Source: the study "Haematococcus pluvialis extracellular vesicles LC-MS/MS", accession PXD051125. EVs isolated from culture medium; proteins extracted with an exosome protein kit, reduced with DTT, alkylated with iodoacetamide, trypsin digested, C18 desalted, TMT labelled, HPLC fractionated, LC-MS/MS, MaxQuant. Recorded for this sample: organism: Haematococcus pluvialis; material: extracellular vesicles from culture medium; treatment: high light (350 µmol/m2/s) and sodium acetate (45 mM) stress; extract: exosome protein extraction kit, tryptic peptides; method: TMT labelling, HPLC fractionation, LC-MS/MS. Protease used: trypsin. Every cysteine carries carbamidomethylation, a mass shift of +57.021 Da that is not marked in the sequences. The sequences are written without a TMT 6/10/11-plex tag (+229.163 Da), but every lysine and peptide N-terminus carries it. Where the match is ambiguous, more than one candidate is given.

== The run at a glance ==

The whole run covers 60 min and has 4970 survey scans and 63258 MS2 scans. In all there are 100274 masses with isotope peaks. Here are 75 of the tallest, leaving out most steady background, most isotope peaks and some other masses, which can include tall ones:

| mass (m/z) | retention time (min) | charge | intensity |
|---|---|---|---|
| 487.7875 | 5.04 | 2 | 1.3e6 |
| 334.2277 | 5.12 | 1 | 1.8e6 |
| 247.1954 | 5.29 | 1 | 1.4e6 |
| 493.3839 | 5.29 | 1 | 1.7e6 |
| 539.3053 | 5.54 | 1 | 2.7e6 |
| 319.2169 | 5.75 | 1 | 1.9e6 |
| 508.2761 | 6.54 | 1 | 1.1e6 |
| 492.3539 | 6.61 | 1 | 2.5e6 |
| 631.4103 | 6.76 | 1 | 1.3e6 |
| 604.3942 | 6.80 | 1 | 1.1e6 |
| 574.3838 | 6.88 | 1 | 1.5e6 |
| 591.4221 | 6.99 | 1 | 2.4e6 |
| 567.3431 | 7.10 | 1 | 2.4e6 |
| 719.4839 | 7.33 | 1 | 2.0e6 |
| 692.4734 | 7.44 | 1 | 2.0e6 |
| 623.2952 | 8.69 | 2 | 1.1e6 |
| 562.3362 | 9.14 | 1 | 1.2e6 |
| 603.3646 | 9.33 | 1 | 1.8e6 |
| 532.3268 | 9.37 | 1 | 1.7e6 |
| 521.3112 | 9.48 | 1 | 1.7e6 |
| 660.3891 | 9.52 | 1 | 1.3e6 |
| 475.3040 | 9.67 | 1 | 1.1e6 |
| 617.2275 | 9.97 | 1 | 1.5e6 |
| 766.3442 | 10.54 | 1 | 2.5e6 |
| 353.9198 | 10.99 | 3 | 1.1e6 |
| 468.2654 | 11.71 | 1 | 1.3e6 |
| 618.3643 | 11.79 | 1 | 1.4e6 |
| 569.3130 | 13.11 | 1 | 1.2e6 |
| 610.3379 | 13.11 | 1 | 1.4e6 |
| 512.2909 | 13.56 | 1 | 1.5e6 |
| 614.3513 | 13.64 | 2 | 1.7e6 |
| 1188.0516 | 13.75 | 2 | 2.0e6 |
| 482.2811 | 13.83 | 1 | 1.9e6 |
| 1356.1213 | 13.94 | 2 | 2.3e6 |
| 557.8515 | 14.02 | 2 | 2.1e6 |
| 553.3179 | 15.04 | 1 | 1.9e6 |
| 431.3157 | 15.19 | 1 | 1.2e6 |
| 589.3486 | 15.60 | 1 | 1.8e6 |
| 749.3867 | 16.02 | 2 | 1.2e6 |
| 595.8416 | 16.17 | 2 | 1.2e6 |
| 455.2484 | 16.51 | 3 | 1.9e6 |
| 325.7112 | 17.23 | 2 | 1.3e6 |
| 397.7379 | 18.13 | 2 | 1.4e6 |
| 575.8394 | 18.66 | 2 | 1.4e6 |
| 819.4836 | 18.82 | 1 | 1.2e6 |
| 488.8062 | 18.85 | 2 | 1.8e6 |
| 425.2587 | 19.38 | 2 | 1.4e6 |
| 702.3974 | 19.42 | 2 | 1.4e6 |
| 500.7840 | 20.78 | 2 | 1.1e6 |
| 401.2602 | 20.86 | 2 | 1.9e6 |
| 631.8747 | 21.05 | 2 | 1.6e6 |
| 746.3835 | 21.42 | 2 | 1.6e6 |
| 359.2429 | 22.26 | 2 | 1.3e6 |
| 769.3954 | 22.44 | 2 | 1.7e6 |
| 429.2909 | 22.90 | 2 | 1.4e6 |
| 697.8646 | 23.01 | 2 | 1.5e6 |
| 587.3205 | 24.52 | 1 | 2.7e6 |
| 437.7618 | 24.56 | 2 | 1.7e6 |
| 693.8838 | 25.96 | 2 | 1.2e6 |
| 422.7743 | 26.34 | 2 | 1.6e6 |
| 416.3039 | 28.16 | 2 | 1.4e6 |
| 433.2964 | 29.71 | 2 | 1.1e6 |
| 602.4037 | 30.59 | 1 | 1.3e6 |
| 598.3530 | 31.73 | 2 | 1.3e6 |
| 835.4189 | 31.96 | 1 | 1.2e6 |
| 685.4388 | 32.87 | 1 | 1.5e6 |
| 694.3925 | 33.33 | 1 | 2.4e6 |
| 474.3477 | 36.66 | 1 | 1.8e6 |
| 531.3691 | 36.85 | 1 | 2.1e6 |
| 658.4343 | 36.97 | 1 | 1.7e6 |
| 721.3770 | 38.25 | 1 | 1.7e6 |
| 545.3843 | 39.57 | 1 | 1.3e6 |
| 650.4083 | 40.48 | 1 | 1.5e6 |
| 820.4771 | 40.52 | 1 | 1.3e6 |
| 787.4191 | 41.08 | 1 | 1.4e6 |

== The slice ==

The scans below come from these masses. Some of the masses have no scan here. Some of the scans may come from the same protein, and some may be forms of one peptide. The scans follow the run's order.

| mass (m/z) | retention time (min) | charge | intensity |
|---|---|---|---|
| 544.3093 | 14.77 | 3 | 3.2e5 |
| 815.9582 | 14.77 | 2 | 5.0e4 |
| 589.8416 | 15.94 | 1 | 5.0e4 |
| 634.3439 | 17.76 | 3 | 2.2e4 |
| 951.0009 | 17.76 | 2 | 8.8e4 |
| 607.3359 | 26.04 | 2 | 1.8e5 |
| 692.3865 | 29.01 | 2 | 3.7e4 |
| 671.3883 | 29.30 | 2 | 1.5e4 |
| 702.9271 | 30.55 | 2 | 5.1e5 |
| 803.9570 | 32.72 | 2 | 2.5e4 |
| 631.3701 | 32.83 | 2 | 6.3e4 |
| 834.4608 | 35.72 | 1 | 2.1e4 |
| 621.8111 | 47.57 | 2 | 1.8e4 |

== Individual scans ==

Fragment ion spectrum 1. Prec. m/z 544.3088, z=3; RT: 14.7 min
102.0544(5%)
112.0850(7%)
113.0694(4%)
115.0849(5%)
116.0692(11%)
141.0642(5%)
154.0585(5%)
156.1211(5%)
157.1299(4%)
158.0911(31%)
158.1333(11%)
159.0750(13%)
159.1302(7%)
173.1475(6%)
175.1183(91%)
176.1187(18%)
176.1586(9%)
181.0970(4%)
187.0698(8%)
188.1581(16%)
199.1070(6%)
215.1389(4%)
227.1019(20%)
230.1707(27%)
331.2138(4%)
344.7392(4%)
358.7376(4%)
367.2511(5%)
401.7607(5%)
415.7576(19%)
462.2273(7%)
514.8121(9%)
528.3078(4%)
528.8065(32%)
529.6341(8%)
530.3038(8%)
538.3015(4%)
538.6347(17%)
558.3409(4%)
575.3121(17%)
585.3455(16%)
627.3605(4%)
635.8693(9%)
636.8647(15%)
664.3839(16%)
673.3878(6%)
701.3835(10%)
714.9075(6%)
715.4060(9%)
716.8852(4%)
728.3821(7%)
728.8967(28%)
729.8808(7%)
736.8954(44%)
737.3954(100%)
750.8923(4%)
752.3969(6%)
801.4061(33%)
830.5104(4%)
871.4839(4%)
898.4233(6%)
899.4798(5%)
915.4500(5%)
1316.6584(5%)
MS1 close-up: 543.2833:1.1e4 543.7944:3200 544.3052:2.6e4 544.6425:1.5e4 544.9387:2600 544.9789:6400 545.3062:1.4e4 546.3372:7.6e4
Sequence: EKNPELTGER
Confidence in the match: secure
Alternative assignments: nothing close
Fragment assignments:
102.05 imm. E
112.09 imm. R-NH3
141.06 int TG-H2O
158.09 y1-NH3
159.08 int TG
175.12 y1
181.10 y3²⁺
187.07 int GE
199.11 int PE-CO
215.14 int LT
227.10 int PE
230.17 cleaved tag
331.21 a1
358.74 b2²⁺
415.76 b3²⁺
462.23 y4
528.81 b5²⁺
538.30 parent-H2O³⁺
538.63 parent-NH3³⁺
575.31 y5
585.35 b6²⁺
627.36 b7-NH3²⁺
635.87 b7²⁺
636.86 y9²⁺
664.38 b8²⁺
728.90 b9²⁺
801.41 y7
830.51 b3
898.42 y8-NH3
915.45 y8

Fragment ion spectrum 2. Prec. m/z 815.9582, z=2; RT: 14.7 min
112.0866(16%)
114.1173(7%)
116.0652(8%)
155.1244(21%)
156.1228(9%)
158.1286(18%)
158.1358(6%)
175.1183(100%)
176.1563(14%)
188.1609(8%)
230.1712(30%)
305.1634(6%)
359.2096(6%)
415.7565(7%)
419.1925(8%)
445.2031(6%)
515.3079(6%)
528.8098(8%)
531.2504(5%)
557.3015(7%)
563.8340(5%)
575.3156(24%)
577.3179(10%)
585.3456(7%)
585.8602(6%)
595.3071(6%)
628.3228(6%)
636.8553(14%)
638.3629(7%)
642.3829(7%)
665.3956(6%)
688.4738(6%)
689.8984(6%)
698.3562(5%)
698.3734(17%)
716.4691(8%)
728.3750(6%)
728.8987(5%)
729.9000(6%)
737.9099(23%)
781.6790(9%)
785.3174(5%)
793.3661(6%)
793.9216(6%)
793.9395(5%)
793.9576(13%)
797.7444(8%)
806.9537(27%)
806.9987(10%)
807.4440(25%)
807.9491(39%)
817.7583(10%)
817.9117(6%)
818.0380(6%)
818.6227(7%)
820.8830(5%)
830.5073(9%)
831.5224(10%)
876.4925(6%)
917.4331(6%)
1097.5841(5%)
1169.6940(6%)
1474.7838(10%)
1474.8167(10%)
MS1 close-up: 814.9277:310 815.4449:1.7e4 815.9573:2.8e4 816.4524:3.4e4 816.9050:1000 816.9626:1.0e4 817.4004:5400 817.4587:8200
The same neutral mass as scan 1, at another charge and at about the same time. Shared peaks include that scan's b3, b5²⁺, b6²⁺, b9²⁺, y1, y5 and y9²⁺.
Sequence: EKNPELTGER
Confidence in the match: probable
Alternative assignments: nothing close
Fragment assignments:
112.09 imm. R-NH3
175.12 y1
230.17 cleaved tag
359.21 b1
445.20 y4-NH3
528.81 b5²⁺
557.30 y5-H2O
575.32 y5
585.35 b6²⁺
636.86 y9²⁺
688.47 a2
716.47 b2
728.90 b9²⁺
806.95 parent-H2O²⁺
807.44 parent-NH3²⁺
807.95 parent-NH3²⁺ isotope
830.51 b3
1169.69 b6

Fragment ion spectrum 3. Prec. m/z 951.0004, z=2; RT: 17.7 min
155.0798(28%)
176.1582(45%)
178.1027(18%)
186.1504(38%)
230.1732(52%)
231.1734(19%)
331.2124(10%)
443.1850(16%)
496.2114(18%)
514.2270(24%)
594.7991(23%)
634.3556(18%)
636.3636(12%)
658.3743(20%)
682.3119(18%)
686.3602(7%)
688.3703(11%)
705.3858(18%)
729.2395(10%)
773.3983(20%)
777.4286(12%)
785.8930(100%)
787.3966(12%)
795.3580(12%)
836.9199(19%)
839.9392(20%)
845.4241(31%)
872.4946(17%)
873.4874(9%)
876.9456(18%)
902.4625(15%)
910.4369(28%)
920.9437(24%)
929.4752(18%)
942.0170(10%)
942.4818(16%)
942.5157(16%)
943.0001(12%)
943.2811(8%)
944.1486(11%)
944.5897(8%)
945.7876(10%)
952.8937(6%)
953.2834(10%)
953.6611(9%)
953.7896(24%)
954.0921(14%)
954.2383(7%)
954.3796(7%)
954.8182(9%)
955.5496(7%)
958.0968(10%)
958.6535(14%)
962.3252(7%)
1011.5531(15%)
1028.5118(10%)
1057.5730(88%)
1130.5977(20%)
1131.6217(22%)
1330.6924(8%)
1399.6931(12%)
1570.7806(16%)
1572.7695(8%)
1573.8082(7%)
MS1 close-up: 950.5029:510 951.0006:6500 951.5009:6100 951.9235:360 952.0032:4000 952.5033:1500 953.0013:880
Sequence: TPGSNSAPSPAAEEK
Confidence in the match: secure
Alternative assignments: nothing close
Fragment assignments:
331.21 b1
443.19 int PGSNS
634.36 y3
686.36 b5
688.37 y4-NH3
705.39 y4
773.40 b6
785.89 y14²⁺
873.49 y6
942.02 parent-H2O²⁺
942.48 parent-NH3²⁺
942.52 y7-H2O
1028.51 b9
1057.57 y8
1399.69 y12-NH3
1570.78 y14

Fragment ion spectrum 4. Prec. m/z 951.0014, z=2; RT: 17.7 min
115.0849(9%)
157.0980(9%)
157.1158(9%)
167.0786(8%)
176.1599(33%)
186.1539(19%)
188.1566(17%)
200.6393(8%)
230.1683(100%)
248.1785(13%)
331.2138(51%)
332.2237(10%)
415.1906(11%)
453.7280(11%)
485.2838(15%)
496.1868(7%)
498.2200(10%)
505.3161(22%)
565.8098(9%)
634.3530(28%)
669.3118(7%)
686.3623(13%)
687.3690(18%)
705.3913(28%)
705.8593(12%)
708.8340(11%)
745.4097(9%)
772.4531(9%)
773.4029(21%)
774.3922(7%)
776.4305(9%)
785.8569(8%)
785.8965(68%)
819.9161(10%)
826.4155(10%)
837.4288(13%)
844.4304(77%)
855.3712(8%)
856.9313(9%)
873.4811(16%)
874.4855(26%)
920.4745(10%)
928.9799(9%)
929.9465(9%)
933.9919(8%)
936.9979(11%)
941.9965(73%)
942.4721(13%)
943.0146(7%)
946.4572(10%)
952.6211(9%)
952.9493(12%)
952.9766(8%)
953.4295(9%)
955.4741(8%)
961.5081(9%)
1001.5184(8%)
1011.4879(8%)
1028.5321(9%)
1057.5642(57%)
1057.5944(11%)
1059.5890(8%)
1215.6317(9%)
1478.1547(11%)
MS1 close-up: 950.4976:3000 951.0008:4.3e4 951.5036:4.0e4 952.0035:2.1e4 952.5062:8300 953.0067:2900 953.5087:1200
The same precursor as scan 3 and at about the same time. The peaks in common include that scan's b1, b5, b6, y3, y4, y6, y8 and y14²⁺.
Sequence: TPGSNSAPSPAAEEK
Confidence in the match: secure
Alternative assignments: nothing close
Fragment assignments:
230.17 cleaved tag
331.21 b1
485.28 b3
505.32 y2
634.35 y3
686.36 b5
705.39 y4
773.40 b6
776.43 y5
785.90 y14²⁺
826.42 b7-H2O
844.43 b7
873.48 y6
942.00 parent-H2O²⁺
942.47 parent-NH3²⁺
1011.49 b9-NH3
1057.56 y8
1215.63 y10

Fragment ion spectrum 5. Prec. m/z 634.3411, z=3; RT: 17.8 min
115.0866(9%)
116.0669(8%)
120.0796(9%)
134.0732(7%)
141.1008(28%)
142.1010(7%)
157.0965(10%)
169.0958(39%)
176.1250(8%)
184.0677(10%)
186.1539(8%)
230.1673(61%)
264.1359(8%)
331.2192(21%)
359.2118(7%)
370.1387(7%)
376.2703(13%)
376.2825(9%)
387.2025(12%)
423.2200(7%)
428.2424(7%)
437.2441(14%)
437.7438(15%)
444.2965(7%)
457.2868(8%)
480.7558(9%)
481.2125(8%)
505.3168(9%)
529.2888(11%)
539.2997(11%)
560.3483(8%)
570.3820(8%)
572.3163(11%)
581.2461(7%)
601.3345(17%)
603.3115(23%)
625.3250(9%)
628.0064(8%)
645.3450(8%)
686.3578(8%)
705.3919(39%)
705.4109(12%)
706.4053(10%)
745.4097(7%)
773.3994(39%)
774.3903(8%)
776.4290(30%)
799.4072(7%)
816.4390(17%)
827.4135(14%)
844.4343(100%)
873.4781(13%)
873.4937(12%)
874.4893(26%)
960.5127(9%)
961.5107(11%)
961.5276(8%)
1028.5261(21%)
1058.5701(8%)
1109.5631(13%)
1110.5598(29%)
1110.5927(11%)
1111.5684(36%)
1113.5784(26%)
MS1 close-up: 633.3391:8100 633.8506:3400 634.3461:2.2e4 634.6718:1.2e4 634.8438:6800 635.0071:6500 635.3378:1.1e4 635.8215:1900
Same neutral mass as scan 4, in a different charge state and at about the same time. Recurring here: that scan's b1, b5, b6, b7, y2, y4, y5 and y6.
Sequence: TPGSNSAPSPAAEEK
Confidence in the match: secure
Alternative assignments: nothing close
Fragment assignments:
141.10 int AP-CO
169.10 int AP
230.17 cleaved tag
331.22 b1
376.27 y1
428.24 y6-H2O²⁺
437.24 y6²⁺
437.74 y6²⁺ isotope
457.29 a3
480.76 y7²⁺
505.32 y2
529.29 y8²⁺
572.32 b4
686.36 b5
705.39 y4
773.40 b6
776.43 y5
816.44 a7
827.41 b7-NH3
844.43 b7
873.49 y6
960.51 y7
1028.53 b9
1110.59 y9-H2O
1111.57 y9-NH3

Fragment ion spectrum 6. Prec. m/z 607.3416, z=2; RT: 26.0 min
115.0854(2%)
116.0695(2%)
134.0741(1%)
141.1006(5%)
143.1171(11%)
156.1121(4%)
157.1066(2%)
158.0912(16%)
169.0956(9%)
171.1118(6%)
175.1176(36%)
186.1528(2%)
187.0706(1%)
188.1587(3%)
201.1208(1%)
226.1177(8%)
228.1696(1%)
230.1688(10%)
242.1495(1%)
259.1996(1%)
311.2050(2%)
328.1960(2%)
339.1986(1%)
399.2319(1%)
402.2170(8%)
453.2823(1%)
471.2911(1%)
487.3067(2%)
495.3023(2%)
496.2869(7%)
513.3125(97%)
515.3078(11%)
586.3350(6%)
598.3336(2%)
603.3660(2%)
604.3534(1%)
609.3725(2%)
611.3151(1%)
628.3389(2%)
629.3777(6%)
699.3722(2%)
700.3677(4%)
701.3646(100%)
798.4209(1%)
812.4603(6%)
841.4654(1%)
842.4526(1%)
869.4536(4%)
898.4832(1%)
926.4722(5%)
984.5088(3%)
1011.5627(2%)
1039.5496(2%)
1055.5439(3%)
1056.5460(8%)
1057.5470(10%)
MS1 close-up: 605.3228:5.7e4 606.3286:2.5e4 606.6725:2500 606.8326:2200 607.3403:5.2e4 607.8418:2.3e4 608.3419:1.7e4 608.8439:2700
Sequence: GDIADPAGLR
Confidence in the match: secure
Alternative assignments: nothing close
Fragment assignments:
141.10 int PA-CO
143.12 int GL-CO
157.11 y1-H2O
158.09 y1-NH3
169.10 int PA
171.11 int GL
175.12 y1
187.07 int AD
226.12 int PAG
230.17 cleaved tag
242.15 int AGL
259.20 a1
328.20 y3-NH3
339.20 int PAGL
399.23 y4-NH3
402.22 b2
487.31 a3
496.29 y5-NH3
513.31 y5
515.31 b3
586.34 b4
598.33 parent-H2O²⁺
611.32 y6-NH3
628.34 y6
699.37 y7
701.36 b5
798.42 b6
812.46 y8
869.45 b7
898.48 a8
926.47 b8
1011.56 a9
1039.55 b9

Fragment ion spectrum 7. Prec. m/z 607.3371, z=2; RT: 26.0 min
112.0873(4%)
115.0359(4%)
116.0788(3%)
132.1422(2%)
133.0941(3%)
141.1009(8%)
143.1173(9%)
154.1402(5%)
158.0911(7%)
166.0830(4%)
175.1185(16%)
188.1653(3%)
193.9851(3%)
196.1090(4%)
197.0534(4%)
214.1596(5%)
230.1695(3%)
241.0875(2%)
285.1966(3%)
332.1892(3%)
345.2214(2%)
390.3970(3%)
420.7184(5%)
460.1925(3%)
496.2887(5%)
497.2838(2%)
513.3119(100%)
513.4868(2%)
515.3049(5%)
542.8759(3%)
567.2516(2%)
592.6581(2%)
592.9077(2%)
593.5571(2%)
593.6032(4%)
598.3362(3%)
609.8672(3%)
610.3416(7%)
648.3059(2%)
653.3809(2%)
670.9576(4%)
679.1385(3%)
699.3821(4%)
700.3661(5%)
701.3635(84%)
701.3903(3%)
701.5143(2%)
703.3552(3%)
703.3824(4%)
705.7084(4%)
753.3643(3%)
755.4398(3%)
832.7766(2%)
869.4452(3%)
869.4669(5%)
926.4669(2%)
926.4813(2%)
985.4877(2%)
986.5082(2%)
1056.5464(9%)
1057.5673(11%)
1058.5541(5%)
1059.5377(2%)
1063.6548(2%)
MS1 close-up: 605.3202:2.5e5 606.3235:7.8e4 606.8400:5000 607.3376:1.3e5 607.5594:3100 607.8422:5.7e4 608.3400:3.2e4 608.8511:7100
The same precursor as scan 6 and at about the same time. The peaks in common include that scan's b3, b5, b7, b8, y1, y5 and y7.
Sequence: GDIADPAGLR
Confidence in the match: probable
Alternative assignments: nothing close
Fragment assignments:
112.09 imm. R-NH3
158.09 y1-NH3
175.12 y1
230.17 cleaved tag
345.22 y3
496.29 y5-NH3
497.28 b3-H2O
513.31 y5
515.30 b3
598.34 parent-H2O²⁺
610.34 y6-H2O
699.38 y7
701.36 b5
869.47 b7
926.48 b8

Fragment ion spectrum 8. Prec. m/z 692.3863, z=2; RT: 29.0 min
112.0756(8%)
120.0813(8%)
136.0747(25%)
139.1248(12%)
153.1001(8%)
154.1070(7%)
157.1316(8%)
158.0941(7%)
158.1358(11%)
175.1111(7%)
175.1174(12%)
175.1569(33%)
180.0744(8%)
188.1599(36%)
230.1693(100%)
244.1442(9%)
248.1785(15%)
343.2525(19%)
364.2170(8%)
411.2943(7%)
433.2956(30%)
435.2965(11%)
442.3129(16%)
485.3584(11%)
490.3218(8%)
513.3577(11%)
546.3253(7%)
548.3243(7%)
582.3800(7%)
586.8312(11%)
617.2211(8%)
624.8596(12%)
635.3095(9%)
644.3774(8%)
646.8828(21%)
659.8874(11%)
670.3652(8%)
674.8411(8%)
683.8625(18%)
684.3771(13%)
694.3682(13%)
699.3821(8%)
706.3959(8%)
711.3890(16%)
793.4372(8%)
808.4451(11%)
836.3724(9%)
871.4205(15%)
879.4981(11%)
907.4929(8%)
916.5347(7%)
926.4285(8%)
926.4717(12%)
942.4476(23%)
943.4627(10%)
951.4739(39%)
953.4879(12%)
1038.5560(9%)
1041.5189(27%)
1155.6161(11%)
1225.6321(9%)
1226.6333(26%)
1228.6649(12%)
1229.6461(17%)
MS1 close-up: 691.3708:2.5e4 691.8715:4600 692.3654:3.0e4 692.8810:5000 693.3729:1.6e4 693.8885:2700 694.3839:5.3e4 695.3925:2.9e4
Sequence: LVACYN(deam)GK
Confidence in the match: secure
Alternative assignments: nothing close
Fragment assignments:
136.07 imm. Y
230.17 cleaved tag
343.25 b1
433.30 y2
485.36 a3
513.36 b3
548.32 y3
683.86 parent-NH3²⁺
694.37 y4-NH3
711.39 y4
871.42 y5
942.45 y6
951.47 b6
1041.52 y7

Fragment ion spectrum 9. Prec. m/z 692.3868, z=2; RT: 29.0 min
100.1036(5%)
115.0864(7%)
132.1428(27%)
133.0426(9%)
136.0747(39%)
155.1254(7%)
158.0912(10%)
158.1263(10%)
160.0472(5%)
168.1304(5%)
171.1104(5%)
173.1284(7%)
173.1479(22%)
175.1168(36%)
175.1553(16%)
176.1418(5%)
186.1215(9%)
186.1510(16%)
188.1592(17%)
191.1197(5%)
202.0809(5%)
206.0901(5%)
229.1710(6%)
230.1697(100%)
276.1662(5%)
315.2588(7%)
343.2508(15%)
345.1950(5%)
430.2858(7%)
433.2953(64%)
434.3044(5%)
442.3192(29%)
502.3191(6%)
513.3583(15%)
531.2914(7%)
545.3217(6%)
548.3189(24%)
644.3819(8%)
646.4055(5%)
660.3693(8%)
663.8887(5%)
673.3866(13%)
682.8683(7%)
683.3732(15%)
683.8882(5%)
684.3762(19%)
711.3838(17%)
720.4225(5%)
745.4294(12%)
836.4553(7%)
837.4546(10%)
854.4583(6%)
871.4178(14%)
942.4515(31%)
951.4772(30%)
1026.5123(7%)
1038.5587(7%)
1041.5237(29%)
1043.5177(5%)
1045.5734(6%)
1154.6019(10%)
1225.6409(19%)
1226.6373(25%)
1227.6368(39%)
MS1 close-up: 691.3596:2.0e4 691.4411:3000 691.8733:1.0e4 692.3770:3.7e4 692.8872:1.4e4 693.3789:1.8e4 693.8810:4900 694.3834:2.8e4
Same precursor as scan 8 and at about the same time. Recurring here: that scan's b3, b6, y2, y3, y4, y5, y6 and y7.
Sequence: LVACYN(deam)GK
Confidence in the match: secure
Alternative assignments: nothing close
Fragment assignments:
133.04 imm. C(cam)
136.07 imm. Y
230.17 cleaved tag
315.26 a1
343.25 b1
433.30 y2
442.32 b2
513.36 b3
531.29 y3-NH3
548.32 y3
673.39 b4
683.37 parent-H2O²⁺
711.38 y4
836.46 b5
871.42 y5
942.45 y6
951.48 b6
1041.52 y7

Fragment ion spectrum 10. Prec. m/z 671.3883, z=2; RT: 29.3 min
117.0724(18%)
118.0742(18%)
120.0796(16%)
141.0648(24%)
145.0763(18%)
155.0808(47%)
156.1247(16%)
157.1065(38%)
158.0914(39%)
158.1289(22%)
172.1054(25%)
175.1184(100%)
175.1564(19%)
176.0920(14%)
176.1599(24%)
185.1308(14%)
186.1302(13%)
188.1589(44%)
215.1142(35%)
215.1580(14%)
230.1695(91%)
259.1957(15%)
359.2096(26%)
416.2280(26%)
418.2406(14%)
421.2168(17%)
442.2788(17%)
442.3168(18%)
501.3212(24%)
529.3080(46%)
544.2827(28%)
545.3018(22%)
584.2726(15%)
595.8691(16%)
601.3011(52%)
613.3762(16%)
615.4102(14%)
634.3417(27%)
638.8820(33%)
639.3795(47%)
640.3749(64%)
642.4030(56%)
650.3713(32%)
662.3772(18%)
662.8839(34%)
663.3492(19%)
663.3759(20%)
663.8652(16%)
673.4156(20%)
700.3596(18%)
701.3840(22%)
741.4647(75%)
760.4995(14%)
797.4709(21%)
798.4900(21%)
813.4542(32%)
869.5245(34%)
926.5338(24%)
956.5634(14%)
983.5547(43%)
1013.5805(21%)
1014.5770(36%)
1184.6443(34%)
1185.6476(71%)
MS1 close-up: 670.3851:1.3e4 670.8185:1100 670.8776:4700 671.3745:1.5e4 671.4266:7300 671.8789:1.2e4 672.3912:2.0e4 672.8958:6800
Sequence: EGLLVGASGPGR
Confidence in the match: secure
Alternative assignments: nothing close
Fragment assignments:
155.08 int GP
157.11 y1-H2O
158.09 y1-NH3
175.12 y1
215.11 y2-NH3
230.17 cleaved tag
359.21 b1
416.23 b2
501.32 a3
529.31 b3
544.28 y6
584.27 y7-NH3
601.30 y7
642.40 b4
662.38 parent-H2O²⁺
662.88 parent-NH3²⁺
700.36 y8
741.46 b5
798.49 b6
813.45 y9
869.52 b7
926.53 y10
956.56 b8
983.55 y11
1013.58 b9

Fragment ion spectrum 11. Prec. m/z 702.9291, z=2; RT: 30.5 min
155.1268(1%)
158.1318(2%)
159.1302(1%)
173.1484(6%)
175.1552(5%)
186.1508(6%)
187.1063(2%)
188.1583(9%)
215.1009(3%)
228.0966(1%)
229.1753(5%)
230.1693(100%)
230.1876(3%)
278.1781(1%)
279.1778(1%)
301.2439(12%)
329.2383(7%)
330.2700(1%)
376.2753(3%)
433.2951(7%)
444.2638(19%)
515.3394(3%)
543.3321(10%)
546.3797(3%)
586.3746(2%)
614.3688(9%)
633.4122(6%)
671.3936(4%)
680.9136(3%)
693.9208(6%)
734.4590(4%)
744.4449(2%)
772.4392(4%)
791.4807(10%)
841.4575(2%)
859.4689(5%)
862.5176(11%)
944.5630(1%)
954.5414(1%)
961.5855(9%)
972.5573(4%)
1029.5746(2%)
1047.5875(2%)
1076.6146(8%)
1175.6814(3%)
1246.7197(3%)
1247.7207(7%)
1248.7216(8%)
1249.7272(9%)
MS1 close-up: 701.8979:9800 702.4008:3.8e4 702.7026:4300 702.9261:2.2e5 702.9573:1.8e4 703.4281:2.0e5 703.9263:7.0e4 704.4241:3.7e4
Sequence: VDVAGTSIGK
Confidence in the match: secure
Alternative assignments: nothing close
Fragment assignments:
187.11 int DV-CO
215.10 int DV
230.17 cleaved tag
301.24 a1
329.24 b1
376.28 y1
433.30 y2
444.26 b2
515.34 a3
543.33 b3
546.38 y3
586.37 a4
614.37 b4
633.41 y4
671.39 b5
693.92 parent-H2O²⁺
734.46 y5
744.44 a6
772.44 b6
791.48 y6
841.46 b7-H2O
859.47 b7
862.52 y7
944.56 y8-NH3
954.54 b8-H2O
961.59 y8
972.56 b8
1029.57 b9
1076.61 y9

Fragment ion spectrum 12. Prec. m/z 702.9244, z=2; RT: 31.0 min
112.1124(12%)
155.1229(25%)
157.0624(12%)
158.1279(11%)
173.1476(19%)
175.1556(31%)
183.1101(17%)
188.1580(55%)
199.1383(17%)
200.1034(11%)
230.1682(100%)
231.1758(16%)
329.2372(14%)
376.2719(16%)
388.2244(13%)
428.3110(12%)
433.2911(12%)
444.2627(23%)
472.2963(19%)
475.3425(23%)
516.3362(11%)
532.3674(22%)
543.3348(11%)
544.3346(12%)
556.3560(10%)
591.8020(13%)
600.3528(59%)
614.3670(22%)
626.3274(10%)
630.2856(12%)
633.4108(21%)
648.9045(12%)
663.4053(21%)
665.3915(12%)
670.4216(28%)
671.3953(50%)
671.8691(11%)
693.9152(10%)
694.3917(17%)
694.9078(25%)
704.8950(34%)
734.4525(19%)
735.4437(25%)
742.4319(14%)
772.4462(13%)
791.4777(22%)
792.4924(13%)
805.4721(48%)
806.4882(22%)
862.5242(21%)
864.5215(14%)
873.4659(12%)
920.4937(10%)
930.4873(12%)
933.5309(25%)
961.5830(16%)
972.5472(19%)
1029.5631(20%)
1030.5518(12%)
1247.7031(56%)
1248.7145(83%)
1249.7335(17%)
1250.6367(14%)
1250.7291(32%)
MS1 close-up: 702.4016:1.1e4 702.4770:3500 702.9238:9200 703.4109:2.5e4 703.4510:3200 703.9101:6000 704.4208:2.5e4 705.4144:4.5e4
The same precursor as scan 11. Recurring here: that scan's b9, y1, y2, y4, y5, y6, y7 and y8.
Sequence: VDVAGTSIGK
Confidence in the match: secure
Alternative assignments: nothing close
Fragment assignments:
230.17 cleaved tag
329.24 b1
376.27 y1
433.29 y2
444.26 b2
472.30 y8-H2O²⁺
543.33 b3
614.37 b4
633.41 y4
671.40 b5
693.92 parent-H2O²⁺
734.45 y5
772.45 b6
791.48 y6
862.52 y7
961.58 y8
972.55 b8
1029.56 b9

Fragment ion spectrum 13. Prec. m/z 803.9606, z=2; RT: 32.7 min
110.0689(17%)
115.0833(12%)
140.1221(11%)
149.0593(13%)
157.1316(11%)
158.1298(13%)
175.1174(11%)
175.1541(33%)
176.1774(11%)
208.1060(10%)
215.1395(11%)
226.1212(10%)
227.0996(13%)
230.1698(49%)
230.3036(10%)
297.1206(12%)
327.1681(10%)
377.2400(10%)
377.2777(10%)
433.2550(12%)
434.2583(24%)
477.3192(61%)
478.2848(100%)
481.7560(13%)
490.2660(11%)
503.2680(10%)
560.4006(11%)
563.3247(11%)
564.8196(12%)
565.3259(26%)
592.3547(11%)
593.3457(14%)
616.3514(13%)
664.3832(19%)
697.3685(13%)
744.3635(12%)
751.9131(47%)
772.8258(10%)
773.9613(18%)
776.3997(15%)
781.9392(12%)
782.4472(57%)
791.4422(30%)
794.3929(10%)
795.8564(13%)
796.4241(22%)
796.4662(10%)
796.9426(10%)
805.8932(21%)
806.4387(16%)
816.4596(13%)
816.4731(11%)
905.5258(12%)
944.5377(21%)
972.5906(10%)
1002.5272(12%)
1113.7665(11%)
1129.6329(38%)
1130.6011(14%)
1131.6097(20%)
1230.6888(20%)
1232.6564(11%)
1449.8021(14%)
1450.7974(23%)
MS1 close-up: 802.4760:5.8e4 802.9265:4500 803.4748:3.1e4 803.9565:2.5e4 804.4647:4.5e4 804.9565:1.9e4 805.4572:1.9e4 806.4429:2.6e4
Sequence: FTPQLQADTK
Confidence in the match: secure
Alternative assignments: nothing close
Fragment assignments:
230.17 cleaved tag
327.17 int TPQ
377.24 b1
477.32 y2
478.28 b2
565.33 y8²⁺
592.35 y3
791.44 y5
816.47 b5
944.54 b6
1129.63 y8
1130.60 b8
1230.69 y9

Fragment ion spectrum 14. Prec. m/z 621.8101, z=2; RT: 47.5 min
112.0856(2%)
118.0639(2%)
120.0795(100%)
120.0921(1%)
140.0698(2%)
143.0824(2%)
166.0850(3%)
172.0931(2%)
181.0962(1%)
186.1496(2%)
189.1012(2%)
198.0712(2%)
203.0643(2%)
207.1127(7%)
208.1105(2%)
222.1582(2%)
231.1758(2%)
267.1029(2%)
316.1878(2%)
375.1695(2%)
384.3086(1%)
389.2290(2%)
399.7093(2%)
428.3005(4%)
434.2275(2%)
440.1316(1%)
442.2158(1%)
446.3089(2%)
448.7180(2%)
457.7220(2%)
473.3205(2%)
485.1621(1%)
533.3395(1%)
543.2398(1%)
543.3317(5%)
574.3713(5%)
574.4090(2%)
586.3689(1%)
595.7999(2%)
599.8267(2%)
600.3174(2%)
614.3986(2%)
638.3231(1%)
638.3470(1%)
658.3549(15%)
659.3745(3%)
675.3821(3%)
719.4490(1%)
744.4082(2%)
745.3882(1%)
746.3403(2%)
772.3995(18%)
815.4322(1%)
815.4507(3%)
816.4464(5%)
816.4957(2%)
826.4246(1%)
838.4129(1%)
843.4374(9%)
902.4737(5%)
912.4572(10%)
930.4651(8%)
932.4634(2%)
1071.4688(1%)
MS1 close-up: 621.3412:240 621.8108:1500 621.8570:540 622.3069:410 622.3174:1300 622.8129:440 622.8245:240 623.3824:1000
Sequence: VVDDNASFF
Confidence in the match: secure
Alternative assignments: nothing close
Fragment assignments:
120.08 imm. F
166.09 y1
428.30 b2
543.33 b3
658.35 b4
744.41 a5
772.40 b5
843.44 b6
902.47 a7
912.46 b7-H2O
930.47 b7

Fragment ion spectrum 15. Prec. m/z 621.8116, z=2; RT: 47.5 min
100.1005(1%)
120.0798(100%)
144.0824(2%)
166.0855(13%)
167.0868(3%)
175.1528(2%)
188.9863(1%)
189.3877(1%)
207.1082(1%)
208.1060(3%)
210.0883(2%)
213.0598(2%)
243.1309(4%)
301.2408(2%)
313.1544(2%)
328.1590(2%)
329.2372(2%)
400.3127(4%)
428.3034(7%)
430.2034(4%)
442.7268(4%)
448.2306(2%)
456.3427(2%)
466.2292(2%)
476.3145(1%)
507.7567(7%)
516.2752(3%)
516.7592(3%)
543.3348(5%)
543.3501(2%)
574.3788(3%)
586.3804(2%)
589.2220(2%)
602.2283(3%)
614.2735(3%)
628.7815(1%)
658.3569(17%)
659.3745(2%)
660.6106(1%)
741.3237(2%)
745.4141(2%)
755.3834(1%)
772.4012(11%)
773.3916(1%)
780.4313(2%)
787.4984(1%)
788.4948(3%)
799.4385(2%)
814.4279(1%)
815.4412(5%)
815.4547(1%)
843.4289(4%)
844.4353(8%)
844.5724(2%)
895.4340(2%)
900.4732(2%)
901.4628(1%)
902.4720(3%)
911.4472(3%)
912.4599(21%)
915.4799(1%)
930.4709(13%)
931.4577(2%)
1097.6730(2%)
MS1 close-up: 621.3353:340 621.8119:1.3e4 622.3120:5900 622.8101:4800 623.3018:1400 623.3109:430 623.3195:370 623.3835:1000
The same precursor as scan 14 and at about the same time. Shared peaks include scan 14's b2, b3, b4, b5, b6, b7 and y1.
Sequence: VVDDNASFF
Confidence in the match: secure
Alternative assignments: nothing close
Fragment assignments:
120.08 imm. F
166.09 y1
167.09 y1 isotope
301.24 a1
313.15 y2
329.24 b1
400.31 a2
428.30 b2
543.33 b3
658.36 b4
755.38 b5-NH3
772.40 b5
815.44 a6
843.43 b6
902.47 a7
912.46 b7-H2O
930.47 b7

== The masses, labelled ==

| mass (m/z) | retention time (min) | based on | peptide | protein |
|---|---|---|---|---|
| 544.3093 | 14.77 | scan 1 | EKNPELTGER | Eukaryotic translation initiation factor 2 subunit beta (A0A6A0ACU8) |
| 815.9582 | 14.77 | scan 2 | EKNPELTGER | Eukaryotic translation initiation factor 2 subunit beta (A0A6A0ACU8) |
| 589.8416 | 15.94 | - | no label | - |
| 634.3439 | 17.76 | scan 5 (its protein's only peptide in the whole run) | TPGSNSAPSPAAEEK | Cytochrome b6-f-associated phosphoprotein (A0A6A0A7W2) (rests on one peptide) |
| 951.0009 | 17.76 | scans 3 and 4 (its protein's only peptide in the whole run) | TPGSNSAPSPAAEEK | Cytochrome b6-f-associated phosphoprotein (A0A6A0A7W2) (rests on one peptide) |
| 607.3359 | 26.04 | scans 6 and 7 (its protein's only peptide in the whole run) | GDIADPAGLR | Nucleotide-diphospho-sugar transferase domain-containing protein (A0A699Z4S3) (rests on one peptide) |
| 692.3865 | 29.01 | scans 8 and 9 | LVACYN(deam)GK | Uncharacterized protein (A0A699ZAC8) |
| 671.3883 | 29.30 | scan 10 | EGLLVGASGPGR | Uncharacterized protein (A0A699YDY8) |
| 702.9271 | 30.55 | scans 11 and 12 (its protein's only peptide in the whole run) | VDVAGTSIGK | Large ribosomal subunit protein uL3c (A0A699YPQ9) (rests on one peptide) |
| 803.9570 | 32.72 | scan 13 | FTPQLQADTK | Uncharacterized protein (A0A699YDY8) |
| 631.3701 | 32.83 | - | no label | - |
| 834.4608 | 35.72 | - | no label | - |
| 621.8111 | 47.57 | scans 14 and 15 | VVDDNASFF | Uncharacterized protein (A0A699YDY8) |

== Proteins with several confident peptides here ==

- Scans 10, 13, 14 and 15: 3 peptides of Uncharacterized protein (HaLaN_00599, A0A699YDY8, Haematococcus lacustris). These scans cover residues 294-303 and 332-352 of its 352 residues.